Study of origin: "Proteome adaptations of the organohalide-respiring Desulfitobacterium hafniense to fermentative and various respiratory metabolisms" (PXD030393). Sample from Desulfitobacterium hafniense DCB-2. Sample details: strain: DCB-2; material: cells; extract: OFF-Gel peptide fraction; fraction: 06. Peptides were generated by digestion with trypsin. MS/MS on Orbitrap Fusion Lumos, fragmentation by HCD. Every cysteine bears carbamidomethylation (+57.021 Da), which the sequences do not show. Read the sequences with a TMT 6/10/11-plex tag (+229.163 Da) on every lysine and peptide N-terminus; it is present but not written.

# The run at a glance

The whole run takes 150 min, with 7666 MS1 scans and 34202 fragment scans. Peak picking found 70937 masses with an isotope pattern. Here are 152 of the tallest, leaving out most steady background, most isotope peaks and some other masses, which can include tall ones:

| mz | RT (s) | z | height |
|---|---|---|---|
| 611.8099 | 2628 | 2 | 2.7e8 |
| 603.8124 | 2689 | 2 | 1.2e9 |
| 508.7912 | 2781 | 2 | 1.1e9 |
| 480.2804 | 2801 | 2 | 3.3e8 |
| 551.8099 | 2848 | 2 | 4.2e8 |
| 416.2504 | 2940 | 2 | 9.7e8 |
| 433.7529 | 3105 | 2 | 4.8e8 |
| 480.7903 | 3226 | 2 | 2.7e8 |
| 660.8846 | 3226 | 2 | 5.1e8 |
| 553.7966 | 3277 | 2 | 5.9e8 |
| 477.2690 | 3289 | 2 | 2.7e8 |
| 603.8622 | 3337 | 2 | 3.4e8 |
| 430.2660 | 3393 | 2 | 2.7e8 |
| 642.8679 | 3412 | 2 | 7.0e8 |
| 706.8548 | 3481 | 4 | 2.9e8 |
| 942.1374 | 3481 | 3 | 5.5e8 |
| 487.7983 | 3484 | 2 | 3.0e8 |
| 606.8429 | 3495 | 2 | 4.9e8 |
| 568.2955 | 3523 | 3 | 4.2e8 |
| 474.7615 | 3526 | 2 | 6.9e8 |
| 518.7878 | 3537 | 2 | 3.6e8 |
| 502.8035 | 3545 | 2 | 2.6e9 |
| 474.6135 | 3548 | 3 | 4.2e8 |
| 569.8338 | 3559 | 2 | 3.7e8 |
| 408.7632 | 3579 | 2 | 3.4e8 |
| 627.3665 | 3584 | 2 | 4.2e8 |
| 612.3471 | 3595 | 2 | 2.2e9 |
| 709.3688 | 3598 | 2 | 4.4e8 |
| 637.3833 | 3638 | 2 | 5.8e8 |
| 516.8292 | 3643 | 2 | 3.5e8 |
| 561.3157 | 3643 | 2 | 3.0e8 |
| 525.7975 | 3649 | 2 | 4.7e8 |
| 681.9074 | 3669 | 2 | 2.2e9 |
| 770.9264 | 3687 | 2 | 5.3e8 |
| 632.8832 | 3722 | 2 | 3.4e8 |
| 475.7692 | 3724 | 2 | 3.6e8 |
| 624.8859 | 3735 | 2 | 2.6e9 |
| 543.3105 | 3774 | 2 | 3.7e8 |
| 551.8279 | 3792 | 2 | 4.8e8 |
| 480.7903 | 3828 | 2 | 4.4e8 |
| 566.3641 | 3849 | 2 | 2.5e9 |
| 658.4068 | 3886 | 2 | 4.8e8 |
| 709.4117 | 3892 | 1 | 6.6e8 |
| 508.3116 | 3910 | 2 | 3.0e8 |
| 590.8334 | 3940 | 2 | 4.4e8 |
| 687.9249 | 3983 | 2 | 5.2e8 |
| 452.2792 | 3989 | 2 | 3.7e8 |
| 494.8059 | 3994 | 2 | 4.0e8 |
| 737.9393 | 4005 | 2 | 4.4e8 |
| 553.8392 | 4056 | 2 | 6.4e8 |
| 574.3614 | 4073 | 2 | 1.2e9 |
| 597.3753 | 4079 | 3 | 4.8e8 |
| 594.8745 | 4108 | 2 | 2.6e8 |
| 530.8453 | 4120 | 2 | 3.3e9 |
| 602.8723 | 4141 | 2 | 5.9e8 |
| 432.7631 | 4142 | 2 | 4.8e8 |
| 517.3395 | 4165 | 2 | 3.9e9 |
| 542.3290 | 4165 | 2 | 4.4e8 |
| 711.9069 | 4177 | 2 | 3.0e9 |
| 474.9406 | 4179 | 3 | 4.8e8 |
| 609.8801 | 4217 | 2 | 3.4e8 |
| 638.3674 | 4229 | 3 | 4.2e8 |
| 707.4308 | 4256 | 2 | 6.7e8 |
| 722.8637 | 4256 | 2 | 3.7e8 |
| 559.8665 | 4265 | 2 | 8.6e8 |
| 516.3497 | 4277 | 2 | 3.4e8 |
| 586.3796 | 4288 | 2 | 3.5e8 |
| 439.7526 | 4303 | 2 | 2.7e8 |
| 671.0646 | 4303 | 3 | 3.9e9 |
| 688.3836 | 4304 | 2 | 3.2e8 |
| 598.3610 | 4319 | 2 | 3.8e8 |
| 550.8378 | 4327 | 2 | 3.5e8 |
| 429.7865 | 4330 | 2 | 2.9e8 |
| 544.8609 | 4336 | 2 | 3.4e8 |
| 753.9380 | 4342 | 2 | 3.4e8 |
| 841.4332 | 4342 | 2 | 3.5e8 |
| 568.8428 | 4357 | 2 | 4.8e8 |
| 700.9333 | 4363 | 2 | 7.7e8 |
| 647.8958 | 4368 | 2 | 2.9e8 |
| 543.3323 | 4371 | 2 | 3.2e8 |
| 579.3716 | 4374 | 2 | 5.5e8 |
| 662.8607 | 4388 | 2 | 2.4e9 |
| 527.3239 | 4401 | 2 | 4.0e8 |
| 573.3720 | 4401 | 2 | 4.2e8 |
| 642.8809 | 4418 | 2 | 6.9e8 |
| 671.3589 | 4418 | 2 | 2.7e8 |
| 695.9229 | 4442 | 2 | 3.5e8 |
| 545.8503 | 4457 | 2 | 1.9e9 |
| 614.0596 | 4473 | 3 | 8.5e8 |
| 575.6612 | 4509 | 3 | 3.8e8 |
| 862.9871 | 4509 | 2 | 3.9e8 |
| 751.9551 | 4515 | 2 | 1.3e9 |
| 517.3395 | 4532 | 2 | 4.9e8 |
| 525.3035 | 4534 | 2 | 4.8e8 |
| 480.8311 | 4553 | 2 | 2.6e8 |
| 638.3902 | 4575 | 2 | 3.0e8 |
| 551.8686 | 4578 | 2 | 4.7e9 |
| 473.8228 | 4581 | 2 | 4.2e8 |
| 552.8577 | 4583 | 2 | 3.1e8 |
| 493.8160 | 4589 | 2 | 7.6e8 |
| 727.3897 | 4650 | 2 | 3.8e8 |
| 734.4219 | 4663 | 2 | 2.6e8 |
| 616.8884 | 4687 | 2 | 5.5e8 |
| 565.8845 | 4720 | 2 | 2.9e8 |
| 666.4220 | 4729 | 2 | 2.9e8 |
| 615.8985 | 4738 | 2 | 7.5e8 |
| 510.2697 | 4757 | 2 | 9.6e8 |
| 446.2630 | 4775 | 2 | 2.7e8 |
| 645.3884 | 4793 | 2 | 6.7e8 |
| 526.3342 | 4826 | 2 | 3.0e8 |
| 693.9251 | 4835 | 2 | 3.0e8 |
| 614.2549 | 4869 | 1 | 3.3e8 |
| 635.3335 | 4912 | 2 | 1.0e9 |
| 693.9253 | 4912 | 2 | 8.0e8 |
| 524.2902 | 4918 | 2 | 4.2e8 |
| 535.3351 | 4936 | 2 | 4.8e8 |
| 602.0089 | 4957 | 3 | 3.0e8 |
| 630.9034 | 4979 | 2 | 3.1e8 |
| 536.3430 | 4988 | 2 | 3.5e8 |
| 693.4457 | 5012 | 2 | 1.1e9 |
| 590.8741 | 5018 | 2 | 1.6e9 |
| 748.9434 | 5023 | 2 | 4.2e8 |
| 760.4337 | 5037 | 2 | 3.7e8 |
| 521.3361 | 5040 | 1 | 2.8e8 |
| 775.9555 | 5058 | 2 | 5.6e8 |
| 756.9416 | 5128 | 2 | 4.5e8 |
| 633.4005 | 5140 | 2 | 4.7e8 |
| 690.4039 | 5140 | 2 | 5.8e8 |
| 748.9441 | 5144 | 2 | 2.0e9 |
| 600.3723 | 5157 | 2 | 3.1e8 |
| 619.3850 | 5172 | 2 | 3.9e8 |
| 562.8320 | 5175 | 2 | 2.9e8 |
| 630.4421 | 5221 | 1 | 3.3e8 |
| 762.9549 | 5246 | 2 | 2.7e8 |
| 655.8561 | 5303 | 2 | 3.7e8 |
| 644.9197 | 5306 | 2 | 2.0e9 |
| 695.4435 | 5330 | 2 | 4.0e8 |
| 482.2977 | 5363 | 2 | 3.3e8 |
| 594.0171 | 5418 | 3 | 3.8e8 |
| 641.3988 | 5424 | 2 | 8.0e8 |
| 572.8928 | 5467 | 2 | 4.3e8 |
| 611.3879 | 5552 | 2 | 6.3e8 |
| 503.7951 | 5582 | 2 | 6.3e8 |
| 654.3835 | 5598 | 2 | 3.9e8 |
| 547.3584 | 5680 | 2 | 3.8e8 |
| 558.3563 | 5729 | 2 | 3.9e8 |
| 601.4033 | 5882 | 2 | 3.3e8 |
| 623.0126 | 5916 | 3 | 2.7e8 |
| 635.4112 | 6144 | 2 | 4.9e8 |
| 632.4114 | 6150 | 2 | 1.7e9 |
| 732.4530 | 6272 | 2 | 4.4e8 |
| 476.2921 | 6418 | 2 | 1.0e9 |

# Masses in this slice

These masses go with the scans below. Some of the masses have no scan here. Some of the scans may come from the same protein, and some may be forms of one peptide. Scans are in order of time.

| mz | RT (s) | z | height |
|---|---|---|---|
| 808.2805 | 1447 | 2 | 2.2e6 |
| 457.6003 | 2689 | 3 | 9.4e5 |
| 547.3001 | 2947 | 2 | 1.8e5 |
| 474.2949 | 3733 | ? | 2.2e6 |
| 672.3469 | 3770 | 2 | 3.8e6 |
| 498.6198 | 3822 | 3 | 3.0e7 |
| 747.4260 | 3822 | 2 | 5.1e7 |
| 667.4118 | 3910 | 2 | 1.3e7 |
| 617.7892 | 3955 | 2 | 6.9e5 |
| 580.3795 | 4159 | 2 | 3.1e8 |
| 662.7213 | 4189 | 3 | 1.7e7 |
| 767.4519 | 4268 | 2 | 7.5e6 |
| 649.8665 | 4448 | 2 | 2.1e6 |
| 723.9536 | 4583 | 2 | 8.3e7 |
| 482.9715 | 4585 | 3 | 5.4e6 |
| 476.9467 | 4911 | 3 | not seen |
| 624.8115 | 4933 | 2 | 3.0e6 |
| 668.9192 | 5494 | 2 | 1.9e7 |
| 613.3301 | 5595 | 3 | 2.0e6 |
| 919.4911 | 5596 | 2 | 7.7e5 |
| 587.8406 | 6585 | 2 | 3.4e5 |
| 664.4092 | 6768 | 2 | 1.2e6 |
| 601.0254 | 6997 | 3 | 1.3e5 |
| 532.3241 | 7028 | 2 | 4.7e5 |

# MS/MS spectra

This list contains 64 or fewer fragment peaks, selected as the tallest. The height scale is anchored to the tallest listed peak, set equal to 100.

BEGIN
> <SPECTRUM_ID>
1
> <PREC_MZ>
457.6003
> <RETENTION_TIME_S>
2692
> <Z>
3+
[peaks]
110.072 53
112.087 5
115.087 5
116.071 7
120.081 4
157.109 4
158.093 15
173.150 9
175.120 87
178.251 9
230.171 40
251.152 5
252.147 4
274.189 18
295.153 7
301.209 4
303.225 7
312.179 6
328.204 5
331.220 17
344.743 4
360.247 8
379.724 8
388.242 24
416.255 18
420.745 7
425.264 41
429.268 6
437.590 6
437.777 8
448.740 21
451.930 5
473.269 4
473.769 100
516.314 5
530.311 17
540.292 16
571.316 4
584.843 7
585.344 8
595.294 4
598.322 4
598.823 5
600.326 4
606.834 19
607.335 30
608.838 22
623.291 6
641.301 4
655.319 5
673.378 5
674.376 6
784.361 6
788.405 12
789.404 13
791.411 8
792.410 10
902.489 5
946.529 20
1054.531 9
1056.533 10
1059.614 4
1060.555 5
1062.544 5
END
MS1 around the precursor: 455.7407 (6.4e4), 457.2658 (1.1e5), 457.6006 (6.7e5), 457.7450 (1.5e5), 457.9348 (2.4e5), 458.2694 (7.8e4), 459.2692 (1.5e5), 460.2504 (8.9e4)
Peptide call: KEDN[Deamidated]LHR
Match confidence: confident, 99%
Source protein: Ribonuclease Y (rny, Q24W62)
Interpreted peaks: [(175.120, "y1"), (312.179, "y2"), (425.264, "y3"), (540.292, "y4"), (655.319, "y5"), (784.361, "y6"), (416.255, "b3^2+"), (946.529, "b4"), (473.769, "b4^2+"), (1059.614, "b5"), (530.311, "b5^2+"), (157.109, "y1-H2O"), (158.093, "y1-NH3"), (295.153, "y2-NH3"), (451.930, "precursor-NH3^3+"), (251.152, "int(LH)"), (110.072, "imm. H"), (112.087, "imm. R-NH3"), (230.171, "intact tag")]

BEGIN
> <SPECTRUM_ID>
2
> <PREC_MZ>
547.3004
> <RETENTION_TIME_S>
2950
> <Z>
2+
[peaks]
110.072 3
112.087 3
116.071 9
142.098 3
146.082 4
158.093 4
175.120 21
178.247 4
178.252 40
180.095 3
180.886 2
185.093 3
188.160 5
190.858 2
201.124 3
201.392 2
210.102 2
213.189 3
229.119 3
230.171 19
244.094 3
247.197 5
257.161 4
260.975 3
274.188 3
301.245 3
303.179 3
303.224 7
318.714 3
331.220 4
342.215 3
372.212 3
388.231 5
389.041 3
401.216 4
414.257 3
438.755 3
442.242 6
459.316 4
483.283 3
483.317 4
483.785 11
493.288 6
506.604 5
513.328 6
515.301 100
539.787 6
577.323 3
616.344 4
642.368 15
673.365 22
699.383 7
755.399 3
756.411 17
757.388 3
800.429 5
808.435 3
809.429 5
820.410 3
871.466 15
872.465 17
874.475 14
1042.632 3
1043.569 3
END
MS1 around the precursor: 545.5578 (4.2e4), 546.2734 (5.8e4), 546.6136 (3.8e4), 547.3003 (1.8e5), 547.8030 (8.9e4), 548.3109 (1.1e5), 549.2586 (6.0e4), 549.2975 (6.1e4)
Peptide call: TM[Oxidation]VENVR
Match confidence: fairly confident, 85%
Source protein: Type I restriction enzyme endonuclease subunit (Dhaf_3955, B8FSI0)
Interpreted peaks: [(175.120, "y1"), (274.188, "y2"), (388.231, "y3"), (616.344, "y5"), (331.220, "b1"), (577.323, "b3"), (820.410, "b5"), (158.093, "y1-NH3"), (257.161, "y2-NH3"), (699.383, "y6-CH4SO"), (414.257, "b2-CH4SO"), (513.328, "b3-CH4SO"), (642.368, "b4-CH4SO"), (756.411, "b5-CH4SO"), (303.224, "a1"), (515.301, "precursor-CH4SO^2+"), (112.087, "imm. R-NH3"), (230.171, "intact tag")]

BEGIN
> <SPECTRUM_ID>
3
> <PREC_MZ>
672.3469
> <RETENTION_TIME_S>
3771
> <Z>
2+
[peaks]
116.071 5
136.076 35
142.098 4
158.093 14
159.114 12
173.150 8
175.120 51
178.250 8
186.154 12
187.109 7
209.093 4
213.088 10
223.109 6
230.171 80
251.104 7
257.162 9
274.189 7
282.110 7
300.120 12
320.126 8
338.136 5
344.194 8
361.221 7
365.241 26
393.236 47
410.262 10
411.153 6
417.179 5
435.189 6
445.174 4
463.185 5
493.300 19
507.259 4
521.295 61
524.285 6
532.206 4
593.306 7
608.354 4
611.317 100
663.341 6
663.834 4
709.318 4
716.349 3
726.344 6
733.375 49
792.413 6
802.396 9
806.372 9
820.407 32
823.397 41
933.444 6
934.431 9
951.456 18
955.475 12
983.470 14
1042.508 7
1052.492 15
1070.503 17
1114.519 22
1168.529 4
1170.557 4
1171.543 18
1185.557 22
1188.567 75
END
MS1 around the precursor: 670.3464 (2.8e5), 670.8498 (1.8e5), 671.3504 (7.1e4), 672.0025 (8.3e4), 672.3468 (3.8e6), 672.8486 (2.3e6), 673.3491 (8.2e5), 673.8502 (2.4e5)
Peptide call: YQPDSYSVR
Match confidence: confident, 99%
Source protein: Nickel-dependent hydrogenase large subunit (Dhaf_3270, B8G2D8)
Interpreted peaks: [(175.120, "y1"), (274.189, "y2"), (361.221, "y3"), (524.285, "y4"), (611.317, "y5"), (726.344, "y6"), (823.397, "y7"), (951.456, "y8"), (393.236, "b1"), (521.295, "b2"), (733.375, "b4"), (820.407, "b5"), (983.470, "b6"), (1070.503, "b7"), (158.093, "y1-NH3"), (257.162, "y2-NH3"), (344.194, "y3-NH3"), (507.259, "y4-NH3"), (593.306, "y5-H2O"), (709.318, "y6-NH3"), (806.372, "y7-NH3"), (933.444, "y8-H2O"), (934.431, "y8-NH3"), (716.349, "b4-NH3"), (802.396, "b5-H2O"), (1052.492, "b7-H2O"), (365.241, "a1"), (493.300, "a2"), (792.413, "a5"), (955.475, "a6"), (1042.508, "a7"), (663.341, "precursor-H2O^2+"), (663.834, "precursor-NH3^2+"), (159.114, "int(SV-CO)"), (187.109, "int(SV)"), (213.088, "int(PD)"), (223.109, "int(SY-CO)"), (251.104, "int(SY)"), (282.110, "int(PDS-H2O)"), (300.120, "int(PDS)"), (320.126, "int(SYS-H2O)"), (338.136, "int(SYS)"), (463.185, "int(PDSY)"), (136.076, "imm. Y"), (230.171, "intact tag")]

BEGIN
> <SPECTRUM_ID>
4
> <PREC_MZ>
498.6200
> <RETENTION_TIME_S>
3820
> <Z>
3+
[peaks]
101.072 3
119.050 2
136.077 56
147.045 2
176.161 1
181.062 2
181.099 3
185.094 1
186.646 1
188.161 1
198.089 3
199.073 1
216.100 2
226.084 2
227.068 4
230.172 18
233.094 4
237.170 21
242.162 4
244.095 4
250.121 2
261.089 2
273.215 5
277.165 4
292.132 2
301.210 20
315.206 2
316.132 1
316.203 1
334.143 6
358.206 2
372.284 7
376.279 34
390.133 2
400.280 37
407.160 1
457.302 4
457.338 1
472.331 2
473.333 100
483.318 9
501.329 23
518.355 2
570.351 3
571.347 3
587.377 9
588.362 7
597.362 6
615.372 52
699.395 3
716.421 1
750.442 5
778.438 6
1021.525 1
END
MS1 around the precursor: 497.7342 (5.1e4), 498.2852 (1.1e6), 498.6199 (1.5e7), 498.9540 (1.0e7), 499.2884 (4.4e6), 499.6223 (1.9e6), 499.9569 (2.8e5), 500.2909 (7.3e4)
Peptide call: AVTNYQDPK
Match confidence: confident, 99%
Source protein: Pyridoxal 5'-phosphate synthase subunit PdxS (pdxS, B8FZR3)
Interpreted peaks: [(376.279, "y1"), (473.333, "y2"), (237.170, "y2^2+"), (588.362, "y3"), (716.421, "y4"), (301.210, "b1"), (400.280, "b2"), (501.329, "b3"), (615.372, "b4"), (778.438, "b5"), (1021.525, "b7"), (570.351, "y3-H2O"), (699.395, "y4-NH3"), (483.318, "b3-H2O"), (597.362, "b4-H2O"), (273.215, "a1"), (372.284, "a2"), (587.377, "a4"), (750.442, "a5"), (198.089, "int(TN-H2O)"), (216.100, "int(TN)"), (244.095, "int(QD)"), (292.132, "int(YQ)"), (407.160, "int(YQD)"), (101.072, "imm. Q"), (136.077, "imm. Y"), (230.172, "intact tag")]

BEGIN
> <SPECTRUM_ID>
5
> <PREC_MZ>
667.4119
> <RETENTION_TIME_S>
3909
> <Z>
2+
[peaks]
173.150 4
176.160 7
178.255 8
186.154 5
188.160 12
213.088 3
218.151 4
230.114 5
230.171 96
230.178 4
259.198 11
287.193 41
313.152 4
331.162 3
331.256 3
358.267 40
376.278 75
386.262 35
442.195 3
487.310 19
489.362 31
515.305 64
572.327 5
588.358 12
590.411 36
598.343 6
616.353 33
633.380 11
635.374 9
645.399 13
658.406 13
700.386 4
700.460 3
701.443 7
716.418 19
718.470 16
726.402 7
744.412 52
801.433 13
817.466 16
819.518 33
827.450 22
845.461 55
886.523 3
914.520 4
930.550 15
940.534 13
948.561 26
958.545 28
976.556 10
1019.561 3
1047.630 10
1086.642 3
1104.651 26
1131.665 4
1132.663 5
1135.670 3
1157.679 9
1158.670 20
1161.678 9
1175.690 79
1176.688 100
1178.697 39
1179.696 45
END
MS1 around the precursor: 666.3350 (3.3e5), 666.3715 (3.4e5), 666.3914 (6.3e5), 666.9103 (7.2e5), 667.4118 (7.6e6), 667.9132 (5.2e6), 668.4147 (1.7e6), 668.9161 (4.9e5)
Peptide call: GVETQTIK
Match confidence: confident, 99%
Source protein: Peptide chain release factor 3 (prfC, B8G1M0)
Interpreted peaks: [(376.278, "y1"), (489.362, "y2"), (590.411, "y3"), (718.470, "y4"), (819.518, "y5"), (948.561, "y6"), (1047.630, "y7"), (287.193, "b1"), (386.262, "b2"), (515.305, "b3"), (616.353, "b4"), (744.412, "b5"), (845.461, "b6"), (958.545, "b7"), (700.460, "y4-H2O"), (701.443, "y4-NH3"), (930.550, "y6-H2O"), (598.343, "b4-H2O"), (726.402, "b5-H2O"), (827.450, "b6-H2O"), (940.534, "b7-H2O"), (259.198, "a1"), (358.267, "a2"), (487.310, "a3"), (588.358, "a4"), (716.418, "a5"), (817.466, "a6"), (658.406, "precursor-H2O^2+"), (230.114, "int(TQ)"), (313.152, "int(TQT-H2O)"), (331.162, "int(TQT)"), (230.171, "intact tag")]

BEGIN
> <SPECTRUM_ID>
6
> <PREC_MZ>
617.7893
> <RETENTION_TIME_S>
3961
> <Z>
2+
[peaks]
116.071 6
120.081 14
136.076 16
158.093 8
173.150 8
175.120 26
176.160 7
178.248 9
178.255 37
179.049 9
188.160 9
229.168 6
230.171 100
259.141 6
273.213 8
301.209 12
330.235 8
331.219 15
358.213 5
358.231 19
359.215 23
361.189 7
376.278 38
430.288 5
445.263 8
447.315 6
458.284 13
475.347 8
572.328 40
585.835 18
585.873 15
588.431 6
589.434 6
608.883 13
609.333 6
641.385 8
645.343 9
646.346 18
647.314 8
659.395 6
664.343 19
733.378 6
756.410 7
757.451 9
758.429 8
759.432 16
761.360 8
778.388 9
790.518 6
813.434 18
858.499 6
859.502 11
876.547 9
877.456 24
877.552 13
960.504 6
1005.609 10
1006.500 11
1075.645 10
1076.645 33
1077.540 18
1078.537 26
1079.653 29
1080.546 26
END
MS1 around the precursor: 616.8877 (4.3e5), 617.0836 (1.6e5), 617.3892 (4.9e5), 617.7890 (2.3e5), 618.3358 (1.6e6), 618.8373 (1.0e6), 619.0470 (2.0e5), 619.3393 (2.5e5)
Peptide call: none found

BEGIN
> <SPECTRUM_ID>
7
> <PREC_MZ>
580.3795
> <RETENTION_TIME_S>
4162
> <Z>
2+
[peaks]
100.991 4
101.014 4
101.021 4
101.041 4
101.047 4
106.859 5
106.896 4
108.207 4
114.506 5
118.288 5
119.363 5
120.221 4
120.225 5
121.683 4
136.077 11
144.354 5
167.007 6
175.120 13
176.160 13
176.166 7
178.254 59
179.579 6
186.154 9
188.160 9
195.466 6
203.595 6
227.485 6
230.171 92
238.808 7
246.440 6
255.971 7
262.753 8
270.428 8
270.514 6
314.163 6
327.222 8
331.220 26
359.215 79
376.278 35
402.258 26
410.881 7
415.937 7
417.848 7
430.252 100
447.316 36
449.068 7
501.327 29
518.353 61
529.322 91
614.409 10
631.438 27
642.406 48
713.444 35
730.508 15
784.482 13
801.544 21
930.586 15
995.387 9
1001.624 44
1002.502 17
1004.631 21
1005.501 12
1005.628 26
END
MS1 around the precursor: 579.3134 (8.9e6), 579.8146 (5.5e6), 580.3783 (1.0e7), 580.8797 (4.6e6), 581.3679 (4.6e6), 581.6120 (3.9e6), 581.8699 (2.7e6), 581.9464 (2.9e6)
Peptide call: EAVIAAK
Match confidence: confident, 99%
Source protein: Ribonuclease Y (rny, Q24W62)
Interpreted peaks: [(376.278, "y1"), (447.316, "y2"), (518.353, "y3"), (631.438, "y4"), (730.508, "y5"), (801.544, "y6"), (359.215, "b1"), (430.252, "b2"), (529.322, "b3"), (642.406, "b4"), (713.444, "b5"), (784.482, "b6"), (614.409, "y4-NH3"), (331.220, "a1"), (402.258, "a2"), (501.327, "a3"), (230.171, "intact tag")]

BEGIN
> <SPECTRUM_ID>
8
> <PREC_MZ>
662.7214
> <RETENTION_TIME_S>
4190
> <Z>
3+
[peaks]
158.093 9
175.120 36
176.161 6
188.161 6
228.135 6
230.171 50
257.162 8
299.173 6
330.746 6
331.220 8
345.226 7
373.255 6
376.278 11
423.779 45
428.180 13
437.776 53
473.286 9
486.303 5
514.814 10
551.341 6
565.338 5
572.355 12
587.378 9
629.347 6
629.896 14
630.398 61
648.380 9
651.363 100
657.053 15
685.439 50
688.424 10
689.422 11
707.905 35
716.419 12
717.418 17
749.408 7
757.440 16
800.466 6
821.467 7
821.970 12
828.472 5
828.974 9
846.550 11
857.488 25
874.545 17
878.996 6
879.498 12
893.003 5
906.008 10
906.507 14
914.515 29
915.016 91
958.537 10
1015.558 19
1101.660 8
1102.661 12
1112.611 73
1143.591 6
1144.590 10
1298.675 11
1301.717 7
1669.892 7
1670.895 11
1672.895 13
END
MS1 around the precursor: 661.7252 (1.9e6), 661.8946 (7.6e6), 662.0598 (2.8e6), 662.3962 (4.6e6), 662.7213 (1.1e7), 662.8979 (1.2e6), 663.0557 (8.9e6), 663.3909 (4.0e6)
Peptide call: TKGEPGTGDIVQAVR
Match confidence: confident, 99%
Source protein: Pyridoxal 5'-phosphate synthase subunit PdxS (pdxS, B8FZR3)
Interpreted peaks: [(175.120, "y1"), (345.226, "y3"), (473.286, "y4"), (572.355, "y5"), (685.439, "y6"), (800.466, "y7"), (857.488, "y8"), (958.537, "y9"), (1015.558, "y10"), (1112.611, "y11"), (1298.675, "y13"), (828.472, "y14^2+"), (331.220, "b1"), (373.255, "b3^2+"), (874.545, "b4"), (437.776, "b4^2+"), (486.303, "b5^2+"), (514.814, "b6^2+"), (565.338, "b7^2+"), (1301.717, "b9"), (651.363, "b9^2+"), (707.905, "b10^2+"), (757.440, "b11^2+"), (821.467, "b12^2+"), (158.093, "y1-NH3"), (257.162, "y2-NH3"), (846.550, "a4"), (228.135, "int(VQ)"), (299.173, "int(VQA)"), (428.180, "int(PGTGD)"), (230.171, "intact tag"), (821.970, "b12^2+ M+1"), (828.974, "y14^2+ M+1")]

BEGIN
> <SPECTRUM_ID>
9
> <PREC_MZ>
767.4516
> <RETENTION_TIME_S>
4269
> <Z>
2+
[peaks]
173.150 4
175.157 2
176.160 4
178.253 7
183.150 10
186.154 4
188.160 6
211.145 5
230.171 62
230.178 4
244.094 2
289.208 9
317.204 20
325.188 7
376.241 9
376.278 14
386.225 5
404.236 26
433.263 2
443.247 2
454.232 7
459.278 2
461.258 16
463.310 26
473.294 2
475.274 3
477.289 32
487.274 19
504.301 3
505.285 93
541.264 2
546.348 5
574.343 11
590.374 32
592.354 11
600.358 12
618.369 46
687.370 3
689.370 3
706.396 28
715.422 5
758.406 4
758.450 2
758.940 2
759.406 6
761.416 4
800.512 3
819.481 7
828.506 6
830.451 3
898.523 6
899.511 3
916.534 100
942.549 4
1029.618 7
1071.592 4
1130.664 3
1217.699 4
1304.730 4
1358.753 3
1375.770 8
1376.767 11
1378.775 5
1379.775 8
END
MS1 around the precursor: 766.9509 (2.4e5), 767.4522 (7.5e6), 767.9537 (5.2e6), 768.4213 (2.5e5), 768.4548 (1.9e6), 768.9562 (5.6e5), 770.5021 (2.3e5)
Peptide call: SSTIPINESK
Match confidence: confident, 99%
Source protein: Transcriptional regulator, MerR family (Dhaf_4233, B8FUH0)
Interpreted peaks: [(376.278, "y1"), (463.310, "y2"), (592.354, "y3"), (706.396, "y4"), (819.481, "y5"), (916.534, "y6"), (1029.618, "y7"), (1130.664, "y8"), (1217.699, "y9"), (317.204, "b1"), (404.236, "b2"), (505.285, "b3"), (618.369, "b4"), (715.422, "b5"), (828.506, "b6"), (942.549, "b7"), (1071.592, "b8"), (574.343, "y3-H2O"), (689.370, "y4-NH3"), (898.523, "y6-H2O"), (899.511, "y6-NH3"), (386.225, "b2-H2O"), (487.274, "b3-H2O"), (600.358, "b4-H2O"), (289.208, "a1"), (376.241, "a2"), (477.289, "a3"), (590.374, "a4"), (800.512, "a6"), (758.450, "precursor-H2O^2+"), (758.940, "precursor-NH3^2+"), (183.150, "int(IP-CO)"), (211.145, "int(IP)"), (244.094, "int(NE)"), (325.188, "int(PIN)"), (454.232, "int(PINE)"), (541.264, "int(PINES)"), (230.171, "intact tag")]

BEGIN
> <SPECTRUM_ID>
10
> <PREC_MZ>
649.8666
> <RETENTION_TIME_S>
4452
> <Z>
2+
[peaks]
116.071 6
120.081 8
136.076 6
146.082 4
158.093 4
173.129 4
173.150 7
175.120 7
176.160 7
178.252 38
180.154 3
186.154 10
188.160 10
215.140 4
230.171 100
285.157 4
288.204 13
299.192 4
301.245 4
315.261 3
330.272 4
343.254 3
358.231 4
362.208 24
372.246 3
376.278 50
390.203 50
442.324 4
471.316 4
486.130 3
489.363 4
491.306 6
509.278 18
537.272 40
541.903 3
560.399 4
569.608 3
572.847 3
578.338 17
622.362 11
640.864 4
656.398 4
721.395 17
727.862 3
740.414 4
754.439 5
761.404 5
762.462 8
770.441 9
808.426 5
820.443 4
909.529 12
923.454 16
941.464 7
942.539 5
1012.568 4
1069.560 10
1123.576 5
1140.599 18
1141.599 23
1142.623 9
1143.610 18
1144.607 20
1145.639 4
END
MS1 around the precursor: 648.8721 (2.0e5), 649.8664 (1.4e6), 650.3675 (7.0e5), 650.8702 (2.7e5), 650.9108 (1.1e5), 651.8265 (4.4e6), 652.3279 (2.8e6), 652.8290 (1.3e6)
Peptide call: CFIASDK
Match confidence: fairly confident, 95%
Source protein: Transcriptional regulator, MerR family (Dhaf_4233, B8FUH0)
Interpreted peaks: [(376.278, "y1"), (491.306, "y2"), (578.338, "y3"), (762.462, "y5"), (909.529, "y6"), (390.203, "b1"), (537.272, "b2"), (721.395, "b4"), (808.426, "b5"), (923.454, "b6"), (362.208, "a1"), (509.278, "a2"), (622.362, "a3"), (640.864, "precursor-H2O^2+"), (120.081, "imm. F"), (230.171, "intact tag")]

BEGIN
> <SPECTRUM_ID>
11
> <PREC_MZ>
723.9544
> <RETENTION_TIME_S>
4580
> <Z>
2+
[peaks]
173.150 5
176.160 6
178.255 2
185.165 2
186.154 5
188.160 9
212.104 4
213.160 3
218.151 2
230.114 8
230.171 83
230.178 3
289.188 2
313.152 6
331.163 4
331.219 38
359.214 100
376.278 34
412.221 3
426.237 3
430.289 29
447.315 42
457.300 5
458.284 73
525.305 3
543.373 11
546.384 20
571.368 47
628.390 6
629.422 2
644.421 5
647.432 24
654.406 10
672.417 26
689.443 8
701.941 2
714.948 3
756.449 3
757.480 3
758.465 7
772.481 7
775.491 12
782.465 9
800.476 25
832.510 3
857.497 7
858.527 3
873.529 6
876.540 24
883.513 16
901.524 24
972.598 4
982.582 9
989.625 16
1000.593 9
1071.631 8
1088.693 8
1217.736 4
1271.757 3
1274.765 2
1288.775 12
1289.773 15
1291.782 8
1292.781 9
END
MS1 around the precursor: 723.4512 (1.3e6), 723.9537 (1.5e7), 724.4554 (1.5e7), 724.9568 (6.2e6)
Peptide call: EVLTQTVAK
Match confidence: confident, 99%
Source protein: Ribonuclease Y (rny, Q24W62)
Interpreted peaks: [(376.278, "y1"), (447.315, "y2"), (546.384, "y3"), (647.432, "y4"), (775.491, "y5"), (876.540, "y6"), (989.625, "y7"), (1088.693, "y8"), (359.214, "b1"), (458.284, "b2"), (571.368, "b3"), (672.417, "b4"), (800.476, "b5"), (901.524, "b6"), (1000.593, "b7"), (1071.631, "b8"), (629.422, "y4-H2O"), (757.480, "y5-H2O"), (758.465, "y5-NH3"), (858.527, "y6-H2O"), (972.598, "y7-NH3"), (654.406, "b4-H2O"), (782.465, "b5-H2O"), (883.513, "b6-H2O"), (982.582, "b7-H2O"), (331.219, "a1"), (430.289, "a2"), (543.373, "a3"), (644.421, "a4"), (772.481, "a5"), (873.529, "a6"), (714.948, "precursor-H2O^2+"), (185.165, "int(VL-CO)"), (212.104, "int(TQ-H2O)"), (213.160, "int(VL)"), (230.114, "int(TQ)"), (313.152, "int(TQT-H2O)"), (331.163, "int(TQT)"), (230.171, "intact tag")]

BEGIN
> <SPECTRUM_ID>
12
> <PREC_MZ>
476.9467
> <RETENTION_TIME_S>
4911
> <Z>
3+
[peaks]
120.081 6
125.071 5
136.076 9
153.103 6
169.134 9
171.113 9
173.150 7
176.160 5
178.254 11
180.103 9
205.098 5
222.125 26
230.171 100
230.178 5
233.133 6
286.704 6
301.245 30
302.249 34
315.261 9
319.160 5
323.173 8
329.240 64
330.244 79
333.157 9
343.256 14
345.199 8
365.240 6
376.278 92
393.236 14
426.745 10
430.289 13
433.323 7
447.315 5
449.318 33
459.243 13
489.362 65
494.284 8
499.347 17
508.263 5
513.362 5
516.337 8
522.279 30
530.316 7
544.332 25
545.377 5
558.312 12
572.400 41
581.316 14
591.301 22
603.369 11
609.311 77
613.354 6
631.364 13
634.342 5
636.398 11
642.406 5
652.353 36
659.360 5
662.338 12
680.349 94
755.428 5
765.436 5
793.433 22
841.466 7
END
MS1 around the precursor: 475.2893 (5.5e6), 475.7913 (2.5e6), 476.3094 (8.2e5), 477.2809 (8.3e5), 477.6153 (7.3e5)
Peptide call: YESAIM[Oxidation]IK
Match confidence: confident, 99%
Source protein: Ribonuclease Y (rny, Q24W62)
Interpreted peaks: [(376.278, "y1"), (489.362, "y2"), (636.398, "y3"), (393.236, "b1"), (522.279, "b2"), (609.311, "b3"), (680.349, "b4"), (793.433, "b5"), (572.400, "y3-CH4SO"), (591.301, "b3-H2O"), (662.338, "b4-H2O"), (365.240, "a1"), (494.284, "a2"), (581.316, "a3"), (652.353, "a4"), (765.436, "a5"), (136.076, "imm. Y"), (230.171, "intact tag")]

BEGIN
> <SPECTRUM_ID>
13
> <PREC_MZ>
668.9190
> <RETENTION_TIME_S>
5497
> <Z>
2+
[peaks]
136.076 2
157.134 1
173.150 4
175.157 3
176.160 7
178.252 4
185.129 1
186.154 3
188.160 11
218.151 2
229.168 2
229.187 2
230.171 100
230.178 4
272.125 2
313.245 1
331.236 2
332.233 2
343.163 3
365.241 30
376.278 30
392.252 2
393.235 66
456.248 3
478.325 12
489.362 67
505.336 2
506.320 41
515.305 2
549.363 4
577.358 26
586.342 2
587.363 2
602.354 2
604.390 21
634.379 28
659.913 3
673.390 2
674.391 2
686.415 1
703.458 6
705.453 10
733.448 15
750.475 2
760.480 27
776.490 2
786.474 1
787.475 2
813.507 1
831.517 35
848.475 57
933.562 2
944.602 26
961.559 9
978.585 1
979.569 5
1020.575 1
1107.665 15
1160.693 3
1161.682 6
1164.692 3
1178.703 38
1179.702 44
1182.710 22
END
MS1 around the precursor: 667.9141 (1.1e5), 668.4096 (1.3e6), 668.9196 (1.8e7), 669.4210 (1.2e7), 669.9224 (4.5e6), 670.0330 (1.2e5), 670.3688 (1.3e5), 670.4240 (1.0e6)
Peptide call: YLAGVDLK
Match confidence: confident, 99%
Source protein: Homocitrate synthase (Dhaf_1522, B8FP49)
Interpreted peaks: [(376.278, "y1"), (489.362, "y2"), (604.390, "y3"), (703.458, "y4"), (760.480, "y5"), (831.517, "y6"), (944.602, "y7"), (393.235, "b1"), (506.320, "b2"), (577.358, "b3"), (634.379, "b4"), (733.448, "b5"), (848.475, "b6"), (961.559, "b7"), (587.363, "y3-NH3"), (813.507, "y6-H2O"), (365.241, "a1"), (478.325, "a2"), (549.363, "a3"), (705.453, "a5"), (933.562, "a7"), (659.913, "precursor-H2O^2+"), (157.134, "int(LA-CO)"), (185.129, "int(LA)"), (272.125, "int(GVD)"), (343.163, "int(AGVD)"), (136.076, "imm. Y"), (230.171, "intact tag")]

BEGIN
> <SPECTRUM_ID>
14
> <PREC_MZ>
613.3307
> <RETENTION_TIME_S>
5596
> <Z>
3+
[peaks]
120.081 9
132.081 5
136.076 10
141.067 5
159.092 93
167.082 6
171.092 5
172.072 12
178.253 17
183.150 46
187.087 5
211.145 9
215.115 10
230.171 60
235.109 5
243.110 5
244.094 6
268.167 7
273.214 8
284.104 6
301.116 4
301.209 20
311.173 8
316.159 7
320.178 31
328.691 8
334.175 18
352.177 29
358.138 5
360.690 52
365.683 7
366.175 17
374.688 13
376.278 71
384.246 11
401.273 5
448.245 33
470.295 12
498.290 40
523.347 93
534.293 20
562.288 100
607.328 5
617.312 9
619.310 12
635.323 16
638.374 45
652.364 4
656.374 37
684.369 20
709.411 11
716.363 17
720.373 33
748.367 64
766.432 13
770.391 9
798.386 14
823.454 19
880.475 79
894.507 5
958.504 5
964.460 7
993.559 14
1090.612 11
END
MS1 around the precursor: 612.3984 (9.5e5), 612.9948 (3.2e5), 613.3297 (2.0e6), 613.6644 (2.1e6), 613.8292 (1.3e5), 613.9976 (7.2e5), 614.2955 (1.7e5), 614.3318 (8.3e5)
Peptide call: AM[Oxidation]NWPIGGGADFK
Match confidence: confident, 99%
Source protein: Peptide chain release factor 3 (prfC, B8G1M0)
Interpreted peaks: [(376.278, "y1"), (523.347, "y2"), (638.374, "y3"), (709.411, "y4"), (766.432, "y5"), (823.454, "y6"), (880.475, "y7"), (993.559, "y8"), (1090.612, "y9"), (301.209, "b1"), (448.245, "b2"), (562.288, "b3"), (748.367, "b4"), (958.504, "b6"), (384.246, "b2-CH4SO"), (498.290, "b3-CH4SO"), (684.369, "b4-CH4SO"), (894.507, "b6-CH4SO"), (273.214, "a1"), (534.293, "a3"), (720.373, "a4"), (607.328, "precursor-H2O^3+"), (172.072, "int(GGG)"), (183.150, "int(PI-CO)"), (211.145, "int(PI)"), (243.110, "int(GGGA)"), (244.094, "int(GAD)"), (268.167, "int(PIG)"), (301.116, "int(GGAD)"), (120.081, "imm. F"), (159.092, "imm. W"), (230.171, "intact tag")]

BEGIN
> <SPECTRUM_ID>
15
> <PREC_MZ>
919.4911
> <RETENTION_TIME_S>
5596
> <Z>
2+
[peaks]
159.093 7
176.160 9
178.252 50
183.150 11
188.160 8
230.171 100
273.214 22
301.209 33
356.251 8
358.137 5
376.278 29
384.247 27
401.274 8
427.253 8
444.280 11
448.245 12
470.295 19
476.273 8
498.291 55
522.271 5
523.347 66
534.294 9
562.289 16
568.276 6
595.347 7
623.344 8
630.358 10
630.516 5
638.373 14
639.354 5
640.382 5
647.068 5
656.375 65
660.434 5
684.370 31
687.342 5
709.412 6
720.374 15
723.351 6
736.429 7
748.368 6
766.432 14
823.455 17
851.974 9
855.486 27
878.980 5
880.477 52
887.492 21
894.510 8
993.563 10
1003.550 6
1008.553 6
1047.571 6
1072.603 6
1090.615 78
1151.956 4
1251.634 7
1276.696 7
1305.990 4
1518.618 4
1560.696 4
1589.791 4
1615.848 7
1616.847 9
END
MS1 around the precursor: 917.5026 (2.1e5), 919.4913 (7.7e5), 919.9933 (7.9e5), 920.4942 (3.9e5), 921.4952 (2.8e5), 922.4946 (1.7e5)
The same neutral mass as scan 14, in a different charge state and at about the same time. The peaks in common include scan 14's y2, y3, y4, y5, y6, y7, y8 and y9.
Peptide call: AM[Oxidation]NWPIGGGADFK
Match confidence: confident, 99%
Source protein: Peptide chain release factor 3 (prfC, B8G1M0)
Interpreted peaks: [(376.278, "y1"), (523.347, "y2"), (638.373, "y3"), (709.412, "y4"), (766.432, "y5"), (823.455, "y6"), (880.477, "y7"), (993.563, "y8"), (1090.615, "y9"), (1276.696, "y10"), (301.209, "b1"), (448.245, "b2"), (562.289, "b3"), (748.368, "b4"), (1072.603, "y9-H2O"), (384.247, "b2-CH4SO"), (498.291, "b3-CH4SO"), (684.370, "b4-CH4SO"), (894.510, "b6-CH4SO"), (1008.553, "b8-CH4SO"), (1251.634, "b11-CH4SO"), (273.214, "a1"), (534.294, "a3"), (720.374, "a4"), (887.492, "precursor-CH4SO^2+"), (159.093, "imm. W"), (230.171, "intact tag")]

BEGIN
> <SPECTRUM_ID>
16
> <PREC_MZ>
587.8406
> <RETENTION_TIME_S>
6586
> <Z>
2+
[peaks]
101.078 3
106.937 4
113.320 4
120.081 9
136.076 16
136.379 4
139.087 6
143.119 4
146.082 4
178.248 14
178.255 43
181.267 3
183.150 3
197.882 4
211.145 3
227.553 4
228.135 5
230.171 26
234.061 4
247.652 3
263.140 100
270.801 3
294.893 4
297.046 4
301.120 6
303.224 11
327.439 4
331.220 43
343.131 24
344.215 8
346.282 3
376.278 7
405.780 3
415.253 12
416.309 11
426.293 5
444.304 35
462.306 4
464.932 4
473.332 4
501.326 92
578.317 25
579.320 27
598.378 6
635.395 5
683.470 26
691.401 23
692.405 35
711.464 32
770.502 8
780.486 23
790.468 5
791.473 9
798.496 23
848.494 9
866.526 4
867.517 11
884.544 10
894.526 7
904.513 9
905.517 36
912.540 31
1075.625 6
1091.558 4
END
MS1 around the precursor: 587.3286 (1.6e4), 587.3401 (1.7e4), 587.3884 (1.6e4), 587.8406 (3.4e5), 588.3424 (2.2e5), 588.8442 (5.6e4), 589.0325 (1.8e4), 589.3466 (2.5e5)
Peptide call: TIGPLSNPF
Match confidence: confident, 99%
Source protein: Exodeoxyribonuclease 7 large subunit (xseA, Q24V00)
Interpreted peaks: [(263.140, "y2"), (331.220, "b1"), (444.304, "b2"), (501.326, "b3"), (598.378, "b4"), (711.464, "b5"), (798.496, "b6"), (912.540, "b7"), (426.293, "b2-H2O"), (780.486, "b6-H2O"), (894.526, "b7-H2O"), (303.224, "a1"), (416.309, "a2"), (473.332, "a3"), (683.470, "a5"), (770.502, "a6"), (884.544, "a7"), (183.150, "int(PL-CO)"), (211.145, "int(PL)"), (120.081, "imm. F"), (230.171, "intact tag")]

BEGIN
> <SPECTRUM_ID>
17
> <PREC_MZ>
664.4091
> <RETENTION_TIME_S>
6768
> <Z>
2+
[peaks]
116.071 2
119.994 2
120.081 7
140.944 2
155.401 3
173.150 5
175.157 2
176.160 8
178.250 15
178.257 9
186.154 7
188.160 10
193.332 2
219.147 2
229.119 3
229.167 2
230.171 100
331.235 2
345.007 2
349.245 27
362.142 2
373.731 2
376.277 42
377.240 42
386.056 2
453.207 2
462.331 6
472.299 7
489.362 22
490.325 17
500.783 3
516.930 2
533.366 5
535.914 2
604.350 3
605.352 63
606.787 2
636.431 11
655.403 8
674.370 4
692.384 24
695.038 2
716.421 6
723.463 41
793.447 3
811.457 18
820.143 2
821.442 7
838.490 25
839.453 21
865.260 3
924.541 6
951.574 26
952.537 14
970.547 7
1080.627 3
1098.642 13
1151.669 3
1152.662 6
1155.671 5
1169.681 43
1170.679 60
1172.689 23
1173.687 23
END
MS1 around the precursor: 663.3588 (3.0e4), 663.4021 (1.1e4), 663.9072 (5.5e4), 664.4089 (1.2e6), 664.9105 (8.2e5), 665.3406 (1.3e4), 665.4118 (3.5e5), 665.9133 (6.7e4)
Peptide call: FLDSFLK
Match confidence: confident, 99%
Source protein: Peptide chain release factor 3 (prfC, B8G1M0)
Interpreted peaks: [(376.277, "y1"), (489.362, "y2"), (636.431, "y3"), (723.463, "y4"), (838.490, "y5"), (951.574, "y6"), (377.240, "b1"), (490.325, "b2"), (605.352, "b3"), (692.384, "b4"), (839.453, "b5"), (952.537, "b6"), (674.370, "b4-H2O"), (821.442, "b5-H2O"), (349.245, "a1"), (462.331, "a2"), (811.457, "a5"), (924.541, "a6"), (655.403, "precursor-H2O^2+"), (229.119, "int(LD)"), (120.081, "imm. F"), (230.171, "intact tag")]

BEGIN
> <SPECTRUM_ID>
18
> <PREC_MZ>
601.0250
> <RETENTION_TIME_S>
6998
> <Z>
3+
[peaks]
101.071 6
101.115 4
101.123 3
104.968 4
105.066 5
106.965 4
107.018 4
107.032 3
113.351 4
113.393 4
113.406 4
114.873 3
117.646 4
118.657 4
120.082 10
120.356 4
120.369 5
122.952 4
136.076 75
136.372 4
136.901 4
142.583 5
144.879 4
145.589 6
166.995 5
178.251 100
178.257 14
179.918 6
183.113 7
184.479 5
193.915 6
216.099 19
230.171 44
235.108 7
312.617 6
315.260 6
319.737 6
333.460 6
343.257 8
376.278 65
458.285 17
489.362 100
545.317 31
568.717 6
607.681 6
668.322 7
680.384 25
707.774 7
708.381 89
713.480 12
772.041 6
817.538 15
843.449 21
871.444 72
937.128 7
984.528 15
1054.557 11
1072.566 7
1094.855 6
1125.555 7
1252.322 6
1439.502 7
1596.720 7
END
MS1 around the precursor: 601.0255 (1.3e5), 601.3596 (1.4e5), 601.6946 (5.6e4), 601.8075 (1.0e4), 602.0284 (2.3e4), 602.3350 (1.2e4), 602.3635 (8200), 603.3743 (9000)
Peptide call: IDSYYISQLLK
Match confidence: confident, 98%
Source protein: Type I restriction enzyme endonuclease subunit (Dhaf_3955, B8FSI0)
Interpreted peaks: [(376.278, "y1"), (489.362, "y2"), (817.538, "y5"), (343.257, "b1"), (458.285, "b2"), (545.317, "b3"), (708.381, "b4"), (871.444, "b5"), (984.528, "b6"), (713.480, "y4-NH3"), (315.260, "a1"), (680.384, "a4"), (843.449, "a5"), (216.099, "int(SQ)"), (101.071, "imm. Q"), (136.076, "imm. Y"), (230.171, "intact tag")]

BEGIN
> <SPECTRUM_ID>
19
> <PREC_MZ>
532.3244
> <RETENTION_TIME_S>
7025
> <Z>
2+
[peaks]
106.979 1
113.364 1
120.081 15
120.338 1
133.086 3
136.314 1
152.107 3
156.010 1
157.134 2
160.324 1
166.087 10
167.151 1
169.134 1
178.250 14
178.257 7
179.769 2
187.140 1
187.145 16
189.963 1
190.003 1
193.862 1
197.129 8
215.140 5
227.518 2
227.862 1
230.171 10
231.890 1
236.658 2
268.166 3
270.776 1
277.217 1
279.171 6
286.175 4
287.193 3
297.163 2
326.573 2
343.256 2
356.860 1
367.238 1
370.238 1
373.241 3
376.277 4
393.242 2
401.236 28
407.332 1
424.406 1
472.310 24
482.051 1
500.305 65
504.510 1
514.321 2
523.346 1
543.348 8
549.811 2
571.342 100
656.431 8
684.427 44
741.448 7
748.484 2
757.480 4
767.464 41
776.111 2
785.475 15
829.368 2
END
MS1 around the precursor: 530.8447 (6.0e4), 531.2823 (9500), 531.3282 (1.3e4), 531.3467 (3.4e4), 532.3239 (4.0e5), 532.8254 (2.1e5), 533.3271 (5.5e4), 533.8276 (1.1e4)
Peptide call: GNVALTLF
Match confidence: confident, 99%
Source protein: Type I restriction enzyme endonuclease subunit (Dhaf_3955, B8FSI0)
Interpreted peaks: [(166.087, "y1"), (279.171, "y2"), (287.193, "b1"), (401.236, "b2"), (500.305, "b3"), (571.342, "b4"), (684.427, "b5"), (785.475, "b6"), (767.464, "b6-H2O"), (373.241, "a2"), (472.310, "a3"), (543.348, "a4"), (656.431, "a5"), (757.480, "a6"), (187.145, "int(LT-CO)"), (197.129, "int(LT-H2O)"), (215.140, "int(LT)"), (268.166, "int(ALT-H2O)"), (286.175, "int(ALT)"), (120.081, "imm. F"), (230.171, "intact tag")]

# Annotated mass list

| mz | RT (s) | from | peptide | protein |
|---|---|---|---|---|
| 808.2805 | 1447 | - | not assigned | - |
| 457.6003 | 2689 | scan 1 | KEDN[Deamidated]LHR | rny |
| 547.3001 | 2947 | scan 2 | TM[Oxidation]VENVR | Type I restriction enzyme endonuclease subunit (B8FSI0) |
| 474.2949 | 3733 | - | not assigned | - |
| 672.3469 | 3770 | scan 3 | YQPDSYSVR | Nickel-dependent hydrogenase large subunit (B8G2D8) |
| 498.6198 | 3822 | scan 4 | AVTNYQDPK | pdxS |
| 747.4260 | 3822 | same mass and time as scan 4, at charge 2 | AVTNYQDPK | pdxS |
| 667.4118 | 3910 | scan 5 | GVETQTIK | prfC |
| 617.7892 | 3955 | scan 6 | not assigned | - |
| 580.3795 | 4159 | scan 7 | EAVIAAK | rny |
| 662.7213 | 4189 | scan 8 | TKGEPGTGDIVQAVR | pdxS |
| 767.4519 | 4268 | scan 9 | SSTIPINESK | Transcriptional regulator, MerR family (B8FUH0) |
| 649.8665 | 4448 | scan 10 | CFIASDK | Transcriptional regulator, MerR family (B8FUH0) |
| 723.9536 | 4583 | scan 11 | EVLTQTVAK | rny |
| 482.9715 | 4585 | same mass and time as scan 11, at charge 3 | EVLTQTVAK | rny |
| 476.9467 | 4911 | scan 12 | YESAIM[Oxidation]IK | rny |
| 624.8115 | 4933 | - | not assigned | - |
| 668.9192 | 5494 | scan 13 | YLAGVDLK | Homocitrate synthase (B8FP49) |
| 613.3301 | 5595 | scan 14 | AM[Oxidation]NWPIGGGADFK | prfC |
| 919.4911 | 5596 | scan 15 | AM[Oxidation]NWPIGGGADFK | prfC |
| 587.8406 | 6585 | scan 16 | TIGPLSNPF | xseA |
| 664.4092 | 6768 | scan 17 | FLDSFLK | prfC |
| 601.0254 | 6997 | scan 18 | IDSYYISQLLK | Type I restriction enzyme endonuclease subunit (B8FSI0) |
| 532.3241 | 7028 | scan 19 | GNVALTLF | Type I restriction enzyme endonuclease subunit (B8FSI0) |

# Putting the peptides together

- Scans 1, 7, 11 and 12: 4 peptides of Ribonuclease Y (rny, Q24W62). These scans cover residues 68-74, 119-125, 135-143 and 173-180 of its 524 residues.
- Scans 2, 18 and 19: 3 peptides of Type I restriction enzyme endonuclease subunit (Dhaf_3955, B8FSI0). These scans cover residues 100-107, 739-745 and 882-892 of its 1042 residues.
- Scans 4 and 8: 2 peptides of Pyridoxal 5'-phosphate synthase subunit PdxS (pdxS, B8FZR3). These scans cover residues 147-161 and 253-261 of its 291 residues.
- Scans 5, 14, 15 and 17: 3 peptides of Peptide chain release factor 3 (prfC, B8G1M0). These scans cover residues 117-124, 167-179 and 267-273 of its 529 residues.
- Scans 9 and 10: 2 peptides of Transcriptional regulator, MerR family (Dhaf_4233, B8FUH0). These scans cover residues 92-101 and 111-117 of its 137 residues.